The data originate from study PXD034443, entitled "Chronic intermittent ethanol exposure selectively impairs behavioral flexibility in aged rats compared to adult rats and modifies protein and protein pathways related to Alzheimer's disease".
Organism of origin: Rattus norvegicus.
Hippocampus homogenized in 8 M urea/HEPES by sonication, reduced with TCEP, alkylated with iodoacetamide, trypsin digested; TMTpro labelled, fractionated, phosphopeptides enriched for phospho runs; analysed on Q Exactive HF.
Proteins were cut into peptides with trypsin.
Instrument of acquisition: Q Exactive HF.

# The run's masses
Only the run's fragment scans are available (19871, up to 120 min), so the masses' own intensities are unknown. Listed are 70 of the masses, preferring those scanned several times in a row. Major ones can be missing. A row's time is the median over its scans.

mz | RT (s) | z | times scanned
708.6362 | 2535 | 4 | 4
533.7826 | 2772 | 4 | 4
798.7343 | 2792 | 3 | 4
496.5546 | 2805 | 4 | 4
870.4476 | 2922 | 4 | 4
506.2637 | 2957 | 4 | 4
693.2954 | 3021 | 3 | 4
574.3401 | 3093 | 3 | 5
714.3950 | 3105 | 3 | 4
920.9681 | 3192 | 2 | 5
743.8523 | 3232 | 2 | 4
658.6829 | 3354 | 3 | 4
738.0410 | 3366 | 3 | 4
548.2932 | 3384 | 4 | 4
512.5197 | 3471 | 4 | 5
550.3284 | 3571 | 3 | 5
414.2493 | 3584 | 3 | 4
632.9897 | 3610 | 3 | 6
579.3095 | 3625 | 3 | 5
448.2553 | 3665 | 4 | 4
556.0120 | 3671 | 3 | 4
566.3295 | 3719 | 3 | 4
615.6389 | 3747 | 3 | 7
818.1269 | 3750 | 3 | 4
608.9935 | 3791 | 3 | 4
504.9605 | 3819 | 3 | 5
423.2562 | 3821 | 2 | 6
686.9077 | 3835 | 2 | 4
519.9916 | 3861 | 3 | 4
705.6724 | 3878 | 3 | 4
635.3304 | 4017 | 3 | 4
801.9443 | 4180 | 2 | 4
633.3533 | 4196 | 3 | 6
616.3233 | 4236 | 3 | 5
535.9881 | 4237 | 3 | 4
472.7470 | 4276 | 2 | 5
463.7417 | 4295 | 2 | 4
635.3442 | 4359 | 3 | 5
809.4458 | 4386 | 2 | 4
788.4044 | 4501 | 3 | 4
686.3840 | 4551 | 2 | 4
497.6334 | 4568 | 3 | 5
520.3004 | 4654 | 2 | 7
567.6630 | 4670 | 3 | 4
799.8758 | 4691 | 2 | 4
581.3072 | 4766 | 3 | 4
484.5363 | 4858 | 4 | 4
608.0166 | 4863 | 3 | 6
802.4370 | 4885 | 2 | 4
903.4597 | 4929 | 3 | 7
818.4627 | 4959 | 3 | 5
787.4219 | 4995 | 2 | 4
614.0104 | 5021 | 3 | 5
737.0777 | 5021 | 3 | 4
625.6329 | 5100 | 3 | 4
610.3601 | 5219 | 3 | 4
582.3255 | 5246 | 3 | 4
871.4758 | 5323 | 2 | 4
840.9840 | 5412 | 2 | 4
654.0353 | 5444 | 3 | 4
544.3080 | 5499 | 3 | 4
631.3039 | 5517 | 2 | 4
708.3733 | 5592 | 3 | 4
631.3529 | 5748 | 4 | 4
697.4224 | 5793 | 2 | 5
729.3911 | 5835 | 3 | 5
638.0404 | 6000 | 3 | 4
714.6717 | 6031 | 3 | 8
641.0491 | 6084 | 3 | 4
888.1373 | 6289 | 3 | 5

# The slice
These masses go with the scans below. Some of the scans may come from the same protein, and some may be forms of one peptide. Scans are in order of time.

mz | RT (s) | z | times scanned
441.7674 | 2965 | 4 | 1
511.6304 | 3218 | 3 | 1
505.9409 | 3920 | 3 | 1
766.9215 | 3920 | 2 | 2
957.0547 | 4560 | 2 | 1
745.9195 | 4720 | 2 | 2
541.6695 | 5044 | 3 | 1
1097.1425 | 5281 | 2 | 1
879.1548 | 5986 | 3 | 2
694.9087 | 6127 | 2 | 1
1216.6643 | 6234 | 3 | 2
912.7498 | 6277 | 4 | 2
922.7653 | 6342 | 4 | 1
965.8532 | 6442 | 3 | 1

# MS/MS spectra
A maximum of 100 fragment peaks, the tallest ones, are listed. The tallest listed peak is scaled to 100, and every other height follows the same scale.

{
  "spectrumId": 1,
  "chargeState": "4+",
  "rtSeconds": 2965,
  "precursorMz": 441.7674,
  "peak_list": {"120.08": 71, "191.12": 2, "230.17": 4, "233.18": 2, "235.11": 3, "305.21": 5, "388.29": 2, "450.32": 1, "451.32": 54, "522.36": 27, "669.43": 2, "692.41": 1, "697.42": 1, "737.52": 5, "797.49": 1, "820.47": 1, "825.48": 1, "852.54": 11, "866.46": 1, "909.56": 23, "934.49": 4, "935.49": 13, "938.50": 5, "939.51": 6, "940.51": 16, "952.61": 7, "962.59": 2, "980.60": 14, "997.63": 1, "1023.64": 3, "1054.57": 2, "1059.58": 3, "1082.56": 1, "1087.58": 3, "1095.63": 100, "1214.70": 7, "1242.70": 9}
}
Hits:
1. (+304.21)-K(+304.21)DGADFAK(+304.21) 99%
Protein: Fructose-bisphosphate aldolase A (Aldoa, P05065) (or a close relative)
Peak identities:
451.32: y1
522.36: y2
669.43: y3
737.52: b1
852.54: b2
909.56: b3
980.60: b4
1095.63: b5
1242.70: b6
962.59: b4-18
952.61: a4
1214.70: a6
120.08: imm F
305.21: intact tag

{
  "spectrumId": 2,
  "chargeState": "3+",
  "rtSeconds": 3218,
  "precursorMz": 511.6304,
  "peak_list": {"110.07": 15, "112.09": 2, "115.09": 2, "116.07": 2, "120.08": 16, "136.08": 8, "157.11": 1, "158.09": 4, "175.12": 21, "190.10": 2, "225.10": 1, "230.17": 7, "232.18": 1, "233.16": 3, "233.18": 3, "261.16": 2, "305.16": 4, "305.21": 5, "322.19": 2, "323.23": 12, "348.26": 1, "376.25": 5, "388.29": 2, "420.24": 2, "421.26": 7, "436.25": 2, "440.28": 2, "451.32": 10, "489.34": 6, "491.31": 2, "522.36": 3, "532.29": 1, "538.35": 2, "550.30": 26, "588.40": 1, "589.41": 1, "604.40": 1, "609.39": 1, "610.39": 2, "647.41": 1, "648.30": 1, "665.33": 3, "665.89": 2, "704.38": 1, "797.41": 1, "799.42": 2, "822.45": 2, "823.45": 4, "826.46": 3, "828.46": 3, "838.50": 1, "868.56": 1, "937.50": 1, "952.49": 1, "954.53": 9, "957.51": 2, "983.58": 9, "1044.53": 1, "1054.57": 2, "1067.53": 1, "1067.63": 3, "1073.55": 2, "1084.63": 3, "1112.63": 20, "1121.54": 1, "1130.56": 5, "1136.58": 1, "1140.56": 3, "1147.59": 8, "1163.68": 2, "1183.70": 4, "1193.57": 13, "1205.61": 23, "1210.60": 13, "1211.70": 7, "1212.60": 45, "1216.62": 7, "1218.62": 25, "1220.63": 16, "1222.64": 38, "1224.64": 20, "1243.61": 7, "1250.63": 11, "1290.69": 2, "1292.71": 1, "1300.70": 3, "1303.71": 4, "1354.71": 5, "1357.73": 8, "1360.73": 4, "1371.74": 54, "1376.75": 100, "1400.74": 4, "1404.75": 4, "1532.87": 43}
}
Hits:
1. (+304.21)-MK(+304.21)DEVFR 99%
Protein: Isoform Short of 85/88 kDa calcium-independent phospholipase A2 (Pla2g6, P97570-2) (or a close relative)
Peak identities:
175.12: y1
322.19: y2
421.26: y3
550.30: y4
665.33: y5
436.25: b1
868.56: b2
983.58: b3
1112.63: b4
1211.70: b5
157.11: y1-18
158.09: y1-17
305.16: y2-17
532.29: y4-18
648.30: y5-17
1084.63: a4
1183.70: a5
1532.87: p
112.09: imm R-17
120.08: imm F
305.21: intact tag

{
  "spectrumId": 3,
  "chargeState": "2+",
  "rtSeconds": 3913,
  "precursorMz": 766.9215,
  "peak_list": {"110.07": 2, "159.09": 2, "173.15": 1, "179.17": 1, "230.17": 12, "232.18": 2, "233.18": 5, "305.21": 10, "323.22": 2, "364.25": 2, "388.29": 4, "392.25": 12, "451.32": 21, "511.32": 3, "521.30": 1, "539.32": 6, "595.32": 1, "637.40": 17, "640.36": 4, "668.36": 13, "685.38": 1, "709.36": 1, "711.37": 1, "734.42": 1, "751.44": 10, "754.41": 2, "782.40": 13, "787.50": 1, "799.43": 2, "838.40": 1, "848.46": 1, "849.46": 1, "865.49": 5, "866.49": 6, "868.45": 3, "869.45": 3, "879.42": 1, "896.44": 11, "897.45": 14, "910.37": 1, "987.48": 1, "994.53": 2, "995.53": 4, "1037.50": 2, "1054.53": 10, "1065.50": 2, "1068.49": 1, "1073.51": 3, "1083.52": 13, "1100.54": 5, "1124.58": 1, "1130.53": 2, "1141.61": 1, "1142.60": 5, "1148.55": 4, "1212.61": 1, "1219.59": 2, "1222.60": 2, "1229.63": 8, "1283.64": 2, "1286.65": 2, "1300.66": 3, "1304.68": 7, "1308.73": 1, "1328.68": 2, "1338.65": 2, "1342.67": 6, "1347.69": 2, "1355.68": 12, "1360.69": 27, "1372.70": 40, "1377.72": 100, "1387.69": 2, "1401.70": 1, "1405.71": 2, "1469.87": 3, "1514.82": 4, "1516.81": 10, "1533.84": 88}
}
Hits:
1. (+304.21)-SFENNWK(+304.21) 99%
Protein: ATP-dependent 6-phosphofructokinase, liver type (Pfkl, P30835)
Peak identities:
451.32: y1
637.40: y2
751.44: y3
865.49: y4
994.53: y5
392.25: b1
539.32: b2
668.36: b3
782.40: b4
896.44: b5
734.42: y3-17
848.46: y4-17
1124.58: y6-17
521.30: b2-18
879.42: b5-17
1065.50: b6-17
364.25: a1
511.32: a2
640.36: a3
754.41: a4
868.45: a5
159.09: imm W
305.21: intact tag
849.46: y4-17 13C

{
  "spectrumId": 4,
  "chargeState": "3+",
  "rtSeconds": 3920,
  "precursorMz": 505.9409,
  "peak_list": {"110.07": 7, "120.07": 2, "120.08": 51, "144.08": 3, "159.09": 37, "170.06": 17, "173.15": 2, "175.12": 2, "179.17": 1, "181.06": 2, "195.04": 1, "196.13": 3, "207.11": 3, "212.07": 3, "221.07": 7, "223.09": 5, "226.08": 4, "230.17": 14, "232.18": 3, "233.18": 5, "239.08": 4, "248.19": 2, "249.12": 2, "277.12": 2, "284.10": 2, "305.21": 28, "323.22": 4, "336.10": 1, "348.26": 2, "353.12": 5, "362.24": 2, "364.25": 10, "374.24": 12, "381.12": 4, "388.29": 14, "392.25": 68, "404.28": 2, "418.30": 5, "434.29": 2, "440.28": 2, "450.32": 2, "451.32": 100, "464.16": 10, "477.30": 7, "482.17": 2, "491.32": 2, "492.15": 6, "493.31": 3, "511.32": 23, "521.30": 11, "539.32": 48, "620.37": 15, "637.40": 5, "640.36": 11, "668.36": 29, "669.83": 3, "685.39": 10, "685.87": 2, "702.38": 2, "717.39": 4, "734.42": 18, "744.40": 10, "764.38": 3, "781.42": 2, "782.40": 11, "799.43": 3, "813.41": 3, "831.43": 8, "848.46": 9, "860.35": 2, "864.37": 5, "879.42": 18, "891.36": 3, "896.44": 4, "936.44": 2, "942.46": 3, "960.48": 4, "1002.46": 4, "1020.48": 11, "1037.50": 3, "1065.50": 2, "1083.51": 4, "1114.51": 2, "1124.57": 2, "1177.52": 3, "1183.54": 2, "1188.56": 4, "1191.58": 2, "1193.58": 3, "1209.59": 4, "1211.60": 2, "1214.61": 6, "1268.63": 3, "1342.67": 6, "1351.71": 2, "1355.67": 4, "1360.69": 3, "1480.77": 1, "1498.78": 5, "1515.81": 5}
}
Compared with scan 3, the neutral mass is about 17.03 Da lighter. The peaks in common include scan 3's b1, b2, b3, b4, y1 and y2. Shifted by that mass: that scan's b5 to 879.42, y3 to 734.42, y4 to 848.46.
Hits:
1. (+304.21)-SFENN(-17.03)WK(+304.21) 75%
Protein: ATP-dependent 6-phosphofructokinase, liver type (Pfkl, P30835), if the peptide is right
Peak identities:
451.32: y1
637.40: y2
734.42: y3
848.46: y4
1124.57: y6
392.25: b1
539.32: b2
668.36: b3
782.40: b4
879.42: b5
1065.50: b6
434.29: y1-17
620.37: y2-17
717.39: y3-17
831.43: y4-17
960.48: y5-17
521.30: b2-18
764.38: b4-18
364.25: a1
511.32: a2
640.36: a3
1037.50: a6
1515.81: p
212.07: internal NN(-17.03)
249.12: internal FE-28
277.12: internal FE
284.10: internal N(-17.03)W
120.08: imm F
159.09: imm W
305.21: intact tag

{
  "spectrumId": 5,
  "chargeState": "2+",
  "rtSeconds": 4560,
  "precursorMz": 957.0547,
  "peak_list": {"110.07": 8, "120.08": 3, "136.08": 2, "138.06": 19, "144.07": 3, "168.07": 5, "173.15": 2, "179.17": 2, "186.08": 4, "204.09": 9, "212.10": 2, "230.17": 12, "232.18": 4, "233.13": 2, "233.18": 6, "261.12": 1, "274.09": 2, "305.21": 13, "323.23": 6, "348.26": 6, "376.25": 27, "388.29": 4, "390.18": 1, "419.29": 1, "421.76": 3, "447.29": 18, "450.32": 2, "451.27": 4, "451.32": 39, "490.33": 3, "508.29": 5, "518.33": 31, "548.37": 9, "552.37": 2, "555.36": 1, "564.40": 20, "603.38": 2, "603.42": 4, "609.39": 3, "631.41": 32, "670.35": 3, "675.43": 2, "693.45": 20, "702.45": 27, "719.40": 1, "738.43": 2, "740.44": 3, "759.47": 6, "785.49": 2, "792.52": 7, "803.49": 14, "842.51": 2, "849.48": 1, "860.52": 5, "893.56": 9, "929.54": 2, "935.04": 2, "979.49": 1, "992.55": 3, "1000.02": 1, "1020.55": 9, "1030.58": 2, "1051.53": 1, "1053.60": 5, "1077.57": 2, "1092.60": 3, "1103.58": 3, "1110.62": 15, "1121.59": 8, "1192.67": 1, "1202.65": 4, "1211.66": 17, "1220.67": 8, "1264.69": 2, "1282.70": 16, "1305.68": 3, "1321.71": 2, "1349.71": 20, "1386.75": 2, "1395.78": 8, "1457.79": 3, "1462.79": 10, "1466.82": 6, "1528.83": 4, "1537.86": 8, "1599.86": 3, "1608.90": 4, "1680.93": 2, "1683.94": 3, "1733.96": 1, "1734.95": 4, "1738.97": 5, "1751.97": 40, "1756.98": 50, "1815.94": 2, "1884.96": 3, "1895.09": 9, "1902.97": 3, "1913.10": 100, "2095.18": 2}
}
Hits:
1. (+304.21)-AAALATGC(+57.02)TVEIK(+304.21) 99%
Protein: Xaa-Arg dipeptidase (Pm20d2, D4AAB5)
Peak identities:
451.32: y1
564.40: y2
693.45: y3
792.52: y4
893.56: y5
1053.60: y6
1110.62: y7
1211.66: y8
1282.70: y9
1395.78: y10
1466.82: y11
1537.86: y12
376.25: b1
447.29: b2
518.33: b3
631.41: b4
702.45: b5
803.49: b6
860.52: b7
1020.55: b8
1121.59: b9
1220.67: b10
1349.71: b11
1462.79: b12
675.43: y3-18
1092.60: y7-18
1264.69: y9-18
785.49: b6-18
842.51: b7-18
1103.58: b9-18
1202.65: b10-18
348.26: a1
419.29: a2
490.33: a3
603.42: a4
992.55: a8
1192.67: a10
1321.71: a11
1913.10: p
305.21: intact tag

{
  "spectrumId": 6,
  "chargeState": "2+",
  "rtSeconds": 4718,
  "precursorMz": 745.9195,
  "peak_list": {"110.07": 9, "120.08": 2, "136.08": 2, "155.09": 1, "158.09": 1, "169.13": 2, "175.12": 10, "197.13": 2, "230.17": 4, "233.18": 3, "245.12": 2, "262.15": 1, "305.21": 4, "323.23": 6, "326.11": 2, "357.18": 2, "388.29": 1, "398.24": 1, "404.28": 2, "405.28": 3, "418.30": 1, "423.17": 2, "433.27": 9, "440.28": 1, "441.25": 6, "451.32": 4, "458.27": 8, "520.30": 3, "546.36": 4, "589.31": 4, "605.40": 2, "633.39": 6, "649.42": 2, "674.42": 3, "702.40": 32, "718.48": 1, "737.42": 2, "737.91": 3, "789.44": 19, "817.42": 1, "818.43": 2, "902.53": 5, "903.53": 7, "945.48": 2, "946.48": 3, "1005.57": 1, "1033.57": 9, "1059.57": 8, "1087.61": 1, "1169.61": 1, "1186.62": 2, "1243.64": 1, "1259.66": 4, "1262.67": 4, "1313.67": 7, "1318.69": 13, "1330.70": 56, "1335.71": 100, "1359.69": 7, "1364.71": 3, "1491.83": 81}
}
Hits:
1. (+304.21)-QLQDLMPVSR 99%
Protein: Isoform Short of 85/88 kDa calcium-independent phospholipase A2 (Pla2g6, P97570-2) (or a close relative)
Peak identities:
175.12: y1
262.15: y2
458.27: y4
589.31: y5
702.40: y6
817.42: y7
945.48: y8
433.27: b1
546.36: b2
674.42: b3
789.44: b4
902.53: b5
1033.57: b6
158.09: y1-17
245.12: y2-17
441.25: y4-17
405.28: a1
1005.57: a6
357.18: internal LQD
305.21: intact tag

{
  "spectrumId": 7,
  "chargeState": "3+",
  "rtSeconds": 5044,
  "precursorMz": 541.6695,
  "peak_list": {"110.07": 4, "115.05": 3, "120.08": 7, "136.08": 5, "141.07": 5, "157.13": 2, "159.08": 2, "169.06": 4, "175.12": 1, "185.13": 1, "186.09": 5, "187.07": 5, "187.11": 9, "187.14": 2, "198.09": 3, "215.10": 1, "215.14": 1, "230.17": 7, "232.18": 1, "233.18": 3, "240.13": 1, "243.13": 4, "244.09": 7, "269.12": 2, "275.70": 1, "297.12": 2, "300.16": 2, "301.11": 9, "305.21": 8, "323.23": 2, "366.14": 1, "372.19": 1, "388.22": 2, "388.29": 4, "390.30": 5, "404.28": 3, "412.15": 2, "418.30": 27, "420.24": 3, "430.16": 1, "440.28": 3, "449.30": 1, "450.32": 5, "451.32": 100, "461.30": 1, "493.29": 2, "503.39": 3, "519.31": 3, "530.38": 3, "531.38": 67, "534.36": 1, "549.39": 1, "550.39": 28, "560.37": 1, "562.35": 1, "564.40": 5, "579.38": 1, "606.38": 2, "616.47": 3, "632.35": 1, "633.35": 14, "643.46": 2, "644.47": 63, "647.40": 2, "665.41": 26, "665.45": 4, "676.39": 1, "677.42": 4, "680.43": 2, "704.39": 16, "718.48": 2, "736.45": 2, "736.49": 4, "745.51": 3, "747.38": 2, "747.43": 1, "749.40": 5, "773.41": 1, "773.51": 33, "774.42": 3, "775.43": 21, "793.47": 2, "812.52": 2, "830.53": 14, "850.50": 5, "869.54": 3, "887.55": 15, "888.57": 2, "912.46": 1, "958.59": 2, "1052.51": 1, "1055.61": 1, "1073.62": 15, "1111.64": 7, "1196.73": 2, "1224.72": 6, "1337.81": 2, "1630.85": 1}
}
Hits:
1. (+304.21)-LLLEGGADVK(+304.21) 99%
Protein: RCG45481, isoform CRA_a (Asb6, A6JU06)
Peak identities:
451.32: y1
550.39: y2
275.70: y2^2
665.41: y3
736.45: y4
793.47: y5
850.50: y6
418.30: b1
531.38: b2
644.47: b3
773.51: b4
830.53: b5
887.55: b6
958.59: b7
1073.62: b8
647.40: y3-18
812.52: b5-18
869.54: b6-18
1055.61: b8-18
390.30: a1
503.39: a2
616.47: a3
745.51: a4
115.05: internal GG
159.08: internal EG-28
169.06: internal EG-18
186.09: internal GGA
187.07: internal EG
187.11: internal DV-28
215.10: internal DV
215.14: internal LE-28
243.13: internal LE
244.09: internal EGG
300.16: internal LEG
301.11: internal GGAD
305.21: intact tag

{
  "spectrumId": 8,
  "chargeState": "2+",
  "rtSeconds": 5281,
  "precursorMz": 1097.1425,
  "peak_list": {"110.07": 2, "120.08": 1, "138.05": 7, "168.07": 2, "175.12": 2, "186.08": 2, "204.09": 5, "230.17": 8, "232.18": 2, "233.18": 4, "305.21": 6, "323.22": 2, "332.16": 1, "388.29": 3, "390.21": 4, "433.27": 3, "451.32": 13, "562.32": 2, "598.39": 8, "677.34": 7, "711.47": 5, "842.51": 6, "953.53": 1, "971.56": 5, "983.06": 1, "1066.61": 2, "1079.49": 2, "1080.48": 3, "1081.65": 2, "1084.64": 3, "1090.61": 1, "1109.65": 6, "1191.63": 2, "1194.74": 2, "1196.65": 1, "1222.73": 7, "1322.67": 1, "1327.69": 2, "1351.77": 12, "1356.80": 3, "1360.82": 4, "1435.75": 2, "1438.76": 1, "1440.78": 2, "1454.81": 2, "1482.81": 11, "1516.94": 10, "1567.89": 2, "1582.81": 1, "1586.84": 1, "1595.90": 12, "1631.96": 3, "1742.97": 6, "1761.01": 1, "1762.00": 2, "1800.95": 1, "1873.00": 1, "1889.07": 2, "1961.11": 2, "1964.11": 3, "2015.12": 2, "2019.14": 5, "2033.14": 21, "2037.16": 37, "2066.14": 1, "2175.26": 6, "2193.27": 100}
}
Hits:
1. (+304.21)-QEDK(+304.21)LEMLFK(+304.21) 99%
Protein: SEC24 homolog C, COPII coat complex component (Sec24c, A0A0G2K626)
Peak identities:
451.32: y1
598.39: y2
711.47: y3
842.51: y4
971.56: y5
1084.64: y6
1516.94: y7
1631.96: y8
1761.01: y9
433.27: b1
562.32: b2
677.34: b3
1109.65: b4
1222.73: b5
1351.77: b6
1482.81: b7
1595.90: b8
1742.97: b9
1081.65: a4
1194.74: a5
1454.81: a7
1567.89: a8
2193.27: p
120.08: imm F
305.21: intact tag
1762.00: y9 13C

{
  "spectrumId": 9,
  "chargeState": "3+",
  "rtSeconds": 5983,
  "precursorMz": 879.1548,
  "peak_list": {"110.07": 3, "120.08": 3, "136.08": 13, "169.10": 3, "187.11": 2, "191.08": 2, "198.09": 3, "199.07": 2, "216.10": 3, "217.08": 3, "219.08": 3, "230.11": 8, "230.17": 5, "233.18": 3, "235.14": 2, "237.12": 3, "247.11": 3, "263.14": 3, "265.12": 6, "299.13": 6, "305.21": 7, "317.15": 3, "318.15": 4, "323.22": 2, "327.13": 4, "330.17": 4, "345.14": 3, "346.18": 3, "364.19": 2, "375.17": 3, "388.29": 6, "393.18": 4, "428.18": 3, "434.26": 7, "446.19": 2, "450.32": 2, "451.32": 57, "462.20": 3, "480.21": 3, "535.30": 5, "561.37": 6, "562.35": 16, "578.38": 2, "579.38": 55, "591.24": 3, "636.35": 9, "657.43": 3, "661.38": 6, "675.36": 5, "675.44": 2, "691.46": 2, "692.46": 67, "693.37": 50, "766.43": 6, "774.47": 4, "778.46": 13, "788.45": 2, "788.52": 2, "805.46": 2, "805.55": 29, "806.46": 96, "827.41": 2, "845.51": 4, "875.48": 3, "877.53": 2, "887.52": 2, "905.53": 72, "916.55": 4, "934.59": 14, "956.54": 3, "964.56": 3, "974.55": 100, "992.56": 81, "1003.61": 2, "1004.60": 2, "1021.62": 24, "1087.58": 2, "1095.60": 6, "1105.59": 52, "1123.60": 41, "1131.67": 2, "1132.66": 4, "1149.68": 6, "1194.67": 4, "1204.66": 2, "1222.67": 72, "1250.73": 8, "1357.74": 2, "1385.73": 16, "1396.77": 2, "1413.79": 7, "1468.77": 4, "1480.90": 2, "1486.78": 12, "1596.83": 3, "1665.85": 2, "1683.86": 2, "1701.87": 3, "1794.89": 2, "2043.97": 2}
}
Hits:
1. (+304.21)-ETTGIVSMVYTQSEILQK(+304.21) 99%
Protein: Vacuolar protein sorting-associated protein 45 (Vps45, O08700)
Peak identities:
451.32: y1
579.38: y2
692.46: y3
805.55: y4
934.59: y5
1021.62: y6
1149.68: y7
1250.73: y8
1413.79: y9
434.26: b1
535.30: b2
636.35: b3
693.37: b4
806.46: b5
905.53: b6
992.56: b7
1123.60: b8
1222.67: b9
1385.73: b10
1486.78: b11
1701.87: b13
561.37: y2-18
562.35: y2-17
675.44: y3-17
788.52: y4-17
1003.61: y6-18
1004.60: y6-17
1131.67: y7-18
1132.66: y7-17
1396.77: y9-17
675.36: b4-18
788.45: b5-18
887.52: b6-18
974.55: b7-18
1105.59: b8-18
1204.66: b9-18
1468.77: b11-18
1596.83: b12-18
1683.86: b13-18
778.46: a5
877.53: a6
964.56: a7
1095.60: a8
1194.67: a9
1357.74: a10
169.10: internal VS-18
187.11: internal VS
191.08: internal SM-28
198.09: internal QS-18
199.07: internal SE-18
216.10: internal QS
217.08: internal SE
219.08: internal SM
230.11: internal TQ
235.14: internal VY-28
237.12: internal YT-28
247.11: internal YT-18
263.14: internal VY
265.12: internal YT
299.13: internal TQS-18
317.15: internal TQS
318.15: internal VSM
327.13: internal QSE-18
330.17: internal SEI
345.14: internal QSE
346.18: internal VYT-18
364.19: internal VYT
375.17: internal YTQ-18
393.18: internal YTQ
446.19: internal TQSE
480.21: internal YTQS
136.08: imm Y
305.21: intact tag

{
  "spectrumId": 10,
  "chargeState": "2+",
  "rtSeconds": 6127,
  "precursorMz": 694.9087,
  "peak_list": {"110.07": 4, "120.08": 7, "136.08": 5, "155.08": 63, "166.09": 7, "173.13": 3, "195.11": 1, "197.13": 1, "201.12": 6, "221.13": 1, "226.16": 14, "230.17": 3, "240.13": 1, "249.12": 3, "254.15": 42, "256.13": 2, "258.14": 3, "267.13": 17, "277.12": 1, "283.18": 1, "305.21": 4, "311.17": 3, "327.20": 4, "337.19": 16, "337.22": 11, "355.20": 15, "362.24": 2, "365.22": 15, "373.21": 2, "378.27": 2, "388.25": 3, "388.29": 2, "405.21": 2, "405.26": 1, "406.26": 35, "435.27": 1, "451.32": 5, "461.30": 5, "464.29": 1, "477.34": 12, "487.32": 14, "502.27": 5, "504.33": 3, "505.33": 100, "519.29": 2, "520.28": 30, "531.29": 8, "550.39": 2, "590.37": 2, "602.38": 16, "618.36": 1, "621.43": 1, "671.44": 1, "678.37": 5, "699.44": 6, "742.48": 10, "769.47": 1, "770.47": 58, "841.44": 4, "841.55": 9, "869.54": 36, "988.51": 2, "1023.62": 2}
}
Hits:
1. (+304.21)-TVPPAVPGVTF 99%
Protein: Fructose-bisphosphate aldolase A (Aldoa, P05065) (or a close relative)
Peak identities:
166.09: y1
267.13: y2
520.28: y5
406.26: b1
505.33: b2
602.38: b3
699.44: b4
770.47: b5
869.54: b6
1023.62: b8
249.12: y2-18
405.21: y4-18
502.27: y5-18
487.32: b2-18
378.27: a1
477.34: a2
671.44: a4
742.48: a5
841.55: a6
155.08: internal PG
173.13: internal VT-28
195.11: internal PP
197.13: internal VP
201.12: internal VT
240.13: internal GVT-18
254.15: internal VPG
258.14: internal GVT
355.20: internal PGVT
365.22: internal VPPA
519.29: internal PPAVPG
120.08: imm F
305.21: intact tag

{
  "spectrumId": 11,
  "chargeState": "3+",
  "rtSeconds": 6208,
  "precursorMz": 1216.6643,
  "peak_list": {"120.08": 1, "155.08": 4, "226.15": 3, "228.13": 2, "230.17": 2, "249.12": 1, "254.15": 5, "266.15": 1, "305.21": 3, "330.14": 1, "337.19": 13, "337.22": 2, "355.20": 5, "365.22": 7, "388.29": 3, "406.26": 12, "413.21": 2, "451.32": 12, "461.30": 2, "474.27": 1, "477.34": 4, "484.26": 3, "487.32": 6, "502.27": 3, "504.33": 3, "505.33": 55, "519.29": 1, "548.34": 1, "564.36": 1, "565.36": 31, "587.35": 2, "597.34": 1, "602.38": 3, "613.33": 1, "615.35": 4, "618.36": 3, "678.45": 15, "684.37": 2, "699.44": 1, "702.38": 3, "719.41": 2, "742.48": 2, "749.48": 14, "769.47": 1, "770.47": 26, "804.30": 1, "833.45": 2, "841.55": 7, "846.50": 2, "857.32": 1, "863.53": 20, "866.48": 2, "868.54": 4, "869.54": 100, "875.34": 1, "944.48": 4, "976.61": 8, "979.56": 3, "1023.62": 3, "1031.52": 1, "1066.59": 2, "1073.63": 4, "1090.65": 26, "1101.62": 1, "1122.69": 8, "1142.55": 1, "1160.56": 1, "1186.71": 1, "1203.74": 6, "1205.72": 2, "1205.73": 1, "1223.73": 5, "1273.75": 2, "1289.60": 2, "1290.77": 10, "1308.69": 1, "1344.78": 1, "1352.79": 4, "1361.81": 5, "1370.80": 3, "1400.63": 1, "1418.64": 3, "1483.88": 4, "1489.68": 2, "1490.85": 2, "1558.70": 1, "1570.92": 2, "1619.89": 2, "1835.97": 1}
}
Relative to scan 10, the neutral mass is about 2259.17 Da heavier. Shared peaks include scan 10's b1, b2, b3, b4, b5, b6 and b8.
Hits:
1. (+304.21)-TVPPAVPGVTFLSGGQSEEEASINLNAINK(+304.21) 99%
Protein: Fructose-bisphosphate aldolase A (Aldoa, P05065)
Peak identities:
451.32: y1
565.36: y2
678.45: y3
749.48: y4
863.53: y5
976.61: y6
1090.65: y7
1203.74: y8
1290.77: y9
1361.81: y10
1490.85: y11
1619.89: y12
1835.97: y14
406.26: b1
505.33: b2
602.38: b3
699.44: b4
770.47: b5
869.54: b6
1023.62: b8
1122.69: b9
1223.73: b10
1370.80: b11
1483.88: b12
1570.92: b13
548.34: y2-17
846.50: y5-17
1073.63: y7-17
1186.71: y8-17
1273.75: y9-17
1344.78: y10-17
487.32: b2-18
1205.72: b10-18
1352.79: b11-18
477.34: a2
742.48: a5
841.55: a6
155.08: internal PG
228.13: internal IN
249.12: internal TF
254.15: internal VPG
266.15: internal PPA
330.14: internal SGGQ
355.20: internal PGVT
365.22: internal VPPA
413.21: internal NLNA
502.27: internal PGVTF
519.29: internal PPAVPG
615.35: internal PGVTFL
120.08: imm F
305.21: intact tag

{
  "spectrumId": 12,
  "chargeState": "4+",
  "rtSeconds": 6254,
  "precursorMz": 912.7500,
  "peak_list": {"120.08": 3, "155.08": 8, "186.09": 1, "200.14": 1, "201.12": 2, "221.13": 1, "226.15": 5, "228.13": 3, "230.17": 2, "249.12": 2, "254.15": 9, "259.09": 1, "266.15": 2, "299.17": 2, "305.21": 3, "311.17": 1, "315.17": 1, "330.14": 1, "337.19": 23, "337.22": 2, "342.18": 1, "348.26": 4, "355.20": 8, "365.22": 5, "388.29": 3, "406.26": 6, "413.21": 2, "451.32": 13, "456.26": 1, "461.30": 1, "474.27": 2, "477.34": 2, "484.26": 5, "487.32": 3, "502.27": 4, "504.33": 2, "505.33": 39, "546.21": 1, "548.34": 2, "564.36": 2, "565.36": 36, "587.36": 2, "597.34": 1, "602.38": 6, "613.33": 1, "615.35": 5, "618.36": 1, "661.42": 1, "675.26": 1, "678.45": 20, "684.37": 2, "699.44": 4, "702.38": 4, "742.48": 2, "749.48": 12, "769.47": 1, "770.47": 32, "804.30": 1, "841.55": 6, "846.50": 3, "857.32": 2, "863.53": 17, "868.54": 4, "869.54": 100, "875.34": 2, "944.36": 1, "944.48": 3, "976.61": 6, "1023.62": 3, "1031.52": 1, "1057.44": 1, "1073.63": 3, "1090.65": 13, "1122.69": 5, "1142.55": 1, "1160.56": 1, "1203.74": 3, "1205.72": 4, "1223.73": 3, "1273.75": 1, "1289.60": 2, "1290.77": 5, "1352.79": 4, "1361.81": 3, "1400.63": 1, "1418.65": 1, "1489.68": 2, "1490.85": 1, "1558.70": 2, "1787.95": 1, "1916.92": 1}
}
The same neutral mass as scan 11, at another charge. Recurring here: scan 11's y4, y5, y6, y7, y8, y9, y10 and y11.
Hits:
1. (+304.21)-TVPPAVPGVTFLSGGQSEEEASINLNAINK(+304.21) 99%
Protein: Fructose-bisphosphate aldolase A (Aldoa, P05065)
Peak identities:
451.32: y1
565.36: y2
678.45: y3
749.48: y4
863.53: y5
976.61: y6
1090.65: y7
1203.74: y8
1290.77: y9
1361.81: y10
1490.85: y11
406.26: b1
505.33: b2
602.38: b3
699.44: b4
770.47: b5
869.54: b6
1023.62: b8
1122.69: b9
1223.73: b10
548.34: y2-17
661.42: y3-17
846.50: y5-17
1073.63: y7-17
1273.75: y9-17
487.32: b2-18
1205.72: b10-18
1352.79: b11-18
477.34: a2
742.48: a5
841.55: a6
155.08: internal PG
186.09: internal GQ
200.14: internal IN-28
201.12: internal VT
221.13: internal TF-28
228.13: internal IN
249.12: internal TF
254.15: internal VPG
259.09: internal EE
266.15: internal PPA
299.17: internal LNA
315.17: internal SIN
330.14: internal SGGQ
342.18: internal NLN
355.20: internal PGVT
365.22: internal VPPA
413.21: internal NLNA
502.27: internal PGVTF
615.35: internal PGVTFL
120.08: imm F
305.21: intact tag

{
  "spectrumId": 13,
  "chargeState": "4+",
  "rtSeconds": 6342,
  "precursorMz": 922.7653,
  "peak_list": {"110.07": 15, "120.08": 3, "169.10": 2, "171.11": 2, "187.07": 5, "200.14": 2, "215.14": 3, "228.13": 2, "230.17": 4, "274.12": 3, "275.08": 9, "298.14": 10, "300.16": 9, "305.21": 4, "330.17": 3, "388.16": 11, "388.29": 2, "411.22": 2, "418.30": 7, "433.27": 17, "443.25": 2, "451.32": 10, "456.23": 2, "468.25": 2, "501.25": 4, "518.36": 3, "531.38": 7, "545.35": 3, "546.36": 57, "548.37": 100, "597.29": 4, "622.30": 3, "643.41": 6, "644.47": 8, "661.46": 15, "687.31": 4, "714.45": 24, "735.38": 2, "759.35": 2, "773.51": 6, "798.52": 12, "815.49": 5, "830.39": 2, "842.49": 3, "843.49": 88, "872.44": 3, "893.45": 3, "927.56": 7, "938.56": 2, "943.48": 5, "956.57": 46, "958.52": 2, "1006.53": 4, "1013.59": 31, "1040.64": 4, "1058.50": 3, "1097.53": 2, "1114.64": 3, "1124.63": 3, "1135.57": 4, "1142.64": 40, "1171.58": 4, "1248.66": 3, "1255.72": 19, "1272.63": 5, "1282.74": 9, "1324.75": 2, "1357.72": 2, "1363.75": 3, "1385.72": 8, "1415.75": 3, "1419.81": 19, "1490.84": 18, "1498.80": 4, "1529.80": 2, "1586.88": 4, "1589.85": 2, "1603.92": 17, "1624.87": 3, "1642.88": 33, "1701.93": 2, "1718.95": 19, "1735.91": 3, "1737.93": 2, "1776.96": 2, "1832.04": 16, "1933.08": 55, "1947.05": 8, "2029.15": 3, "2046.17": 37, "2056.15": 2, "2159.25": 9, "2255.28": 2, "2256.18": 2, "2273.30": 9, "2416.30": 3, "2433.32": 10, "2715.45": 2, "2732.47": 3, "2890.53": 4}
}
Hits: none found

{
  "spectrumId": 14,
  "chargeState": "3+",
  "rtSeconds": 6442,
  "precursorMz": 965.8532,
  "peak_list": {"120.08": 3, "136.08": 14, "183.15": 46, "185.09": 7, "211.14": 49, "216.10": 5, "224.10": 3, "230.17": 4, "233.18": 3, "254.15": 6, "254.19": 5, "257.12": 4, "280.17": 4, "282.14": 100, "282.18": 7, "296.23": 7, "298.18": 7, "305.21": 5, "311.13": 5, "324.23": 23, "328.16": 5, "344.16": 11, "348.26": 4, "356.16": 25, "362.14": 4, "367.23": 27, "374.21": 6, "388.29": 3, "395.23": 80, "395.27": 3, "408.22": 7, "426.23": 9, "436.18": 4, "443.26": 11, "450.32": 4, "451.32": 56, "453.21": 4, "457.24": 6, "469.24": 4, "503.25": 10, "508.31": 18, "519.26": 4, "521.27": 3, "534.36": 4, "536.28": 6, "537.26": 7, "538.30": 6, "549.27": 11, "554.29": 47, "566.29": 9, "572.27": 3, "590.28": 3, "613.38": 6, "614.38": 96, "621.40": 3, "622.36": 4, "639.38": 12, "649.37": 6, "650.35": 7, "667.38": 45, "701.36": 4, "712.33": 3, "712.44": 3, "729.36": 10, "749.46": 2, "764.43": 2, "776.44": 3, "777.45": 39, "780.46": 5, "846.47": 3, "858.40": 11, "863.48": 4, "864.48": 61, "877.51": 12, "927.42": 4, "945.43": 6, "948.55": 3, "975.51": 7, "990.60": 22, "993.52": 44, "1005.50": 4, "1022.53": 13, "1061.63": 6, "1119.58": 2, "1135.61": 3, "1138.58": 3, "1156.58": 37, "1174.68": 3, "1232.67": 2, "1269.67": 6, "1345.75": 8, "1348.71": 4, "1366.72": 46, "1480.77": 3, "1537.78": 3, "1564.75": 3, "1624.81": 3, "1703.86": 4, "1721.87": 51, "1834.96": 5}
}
Hits:
1. (+42.01)-AAPLLPLSQQIPSGNPLYESYYK(+304.21) 99%
Protein: Epidermal growth factor receptor substrate 15-like 1 (Eps15l1, A0A8I6A726)
Peak identities:
451.32: y1
614.38: y2
777.45: y3
864.48: y4
993.52: y5
1156.58: y6
1269.67: y7
1366.72: y8
1480.77: y9
1537.78: y10
1624.81: y11
1721.87: y12
1834.96: y13
185.09: b2
282.14: b3
395.23: b4
508.31: b5
1174.68: b11
846.47: y4-18
975.51: y5-18
1138.58: y6-18
1348.71: y8-18
1703.86: y12-18
254.15: a3
367.23: a4
183.15: internal PL-28
211.14: internal PL
216.10: internal SQ
257.12: internal QQ
280.17: internal PLS-18
282.18: internal APL
298.18: internal PLS
324.23: internal PLL
344.16: internal SQQ
356.16: internal PSGN
374.21: internal PLY
395.27: internal APLL
426.23: internal PLSQ
453.21: internal PSGNP
457.24: internal LSQQ
503.25: internal PLYE
534.36: internal PLLPL
554.29: internal PLSQQ
566.29: internal PSGNPL
590.28: internal PLYES
621.40: internal PLLPLS
667.38: internal PLSQQI
136.08: imm Y
305.21: intact tag

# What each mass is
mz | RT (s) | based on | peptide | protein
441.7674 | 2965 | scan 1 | (+304.21)-K(+304.21)DGADFAK(+304.21) | Aldoa (or a close relative)
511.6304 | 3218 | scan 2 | (+304.21)-MK(+304.21)DEVFR | Pla2g6 (or a close relative)
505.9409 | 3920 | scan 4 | (+304.21)-SFENN(-17.03)WK(+304.21) (uncertain) | Pfkl, if the peptide is right
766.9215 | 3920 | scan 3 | (+304.21)-SFENNWK(+304.21) | Pfkl
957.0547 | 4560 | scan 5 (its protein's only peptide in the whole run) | (+304.21)-AAALATGC(+57.02)TVEIK(+304.21) | Pm20d2 (rests on one peptide)
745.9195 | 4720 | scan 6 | (+304.21)-QLQDLMPVSR | Pla2g6 (or a close relative)
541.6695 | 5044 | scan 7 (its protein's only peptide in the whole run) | (+304.21)-LLLEGGADVK(+304.21) | Asb6 (rests on one peptide)
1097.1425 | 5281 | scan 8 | (+304.21)-QEDK(+304.21)LEMLFK(+304.21) | Sec24c
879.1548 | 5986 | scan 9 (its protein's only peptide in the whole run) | (+304.21)-ETTGIVSMVYTQSEILQK(+304.21) | Vps45 (rests on one peptide)
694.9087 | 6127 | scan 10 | (+304.21)-TVPPAVPGVTF | Aldoa (or a close relative)
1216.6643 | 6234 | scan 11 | (+304.21)-TVPPAVPGVTFLSGGQSEEEASINLNAINK(+304.21) | Aldoa
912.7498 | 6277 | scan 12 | (+304.21)-TVPPAVPGVTFLSGGQSEEEASINLNAINK(+304.21) | Aldoa
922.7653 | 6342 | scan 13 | unlabelled | -
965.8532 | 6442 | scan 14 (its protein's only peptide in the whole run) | (+42.01)-AAPLLPLSQQIPSGNPLYESYYK(+304.21) | Eps15l1 (rests on one peptide)

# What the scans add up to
- Scans 1, 10, 11 and 12: 3 peptides of Fructose-bisphosphate aldolase A (Aldoa, P05065). These scans cover residues 140-147 and 260-289 of its 364 residues. 2 of the peptides could also come from a close relative.
- Scans 2 and 6: 2 peptides of Isoform Short of 85/88 kDa calcium-independent phospholipase A2 (Pla2g6, P97570-2). These scans cover residues 396-405 and 490-496 of its 752 residues. Each could also come from a close relative.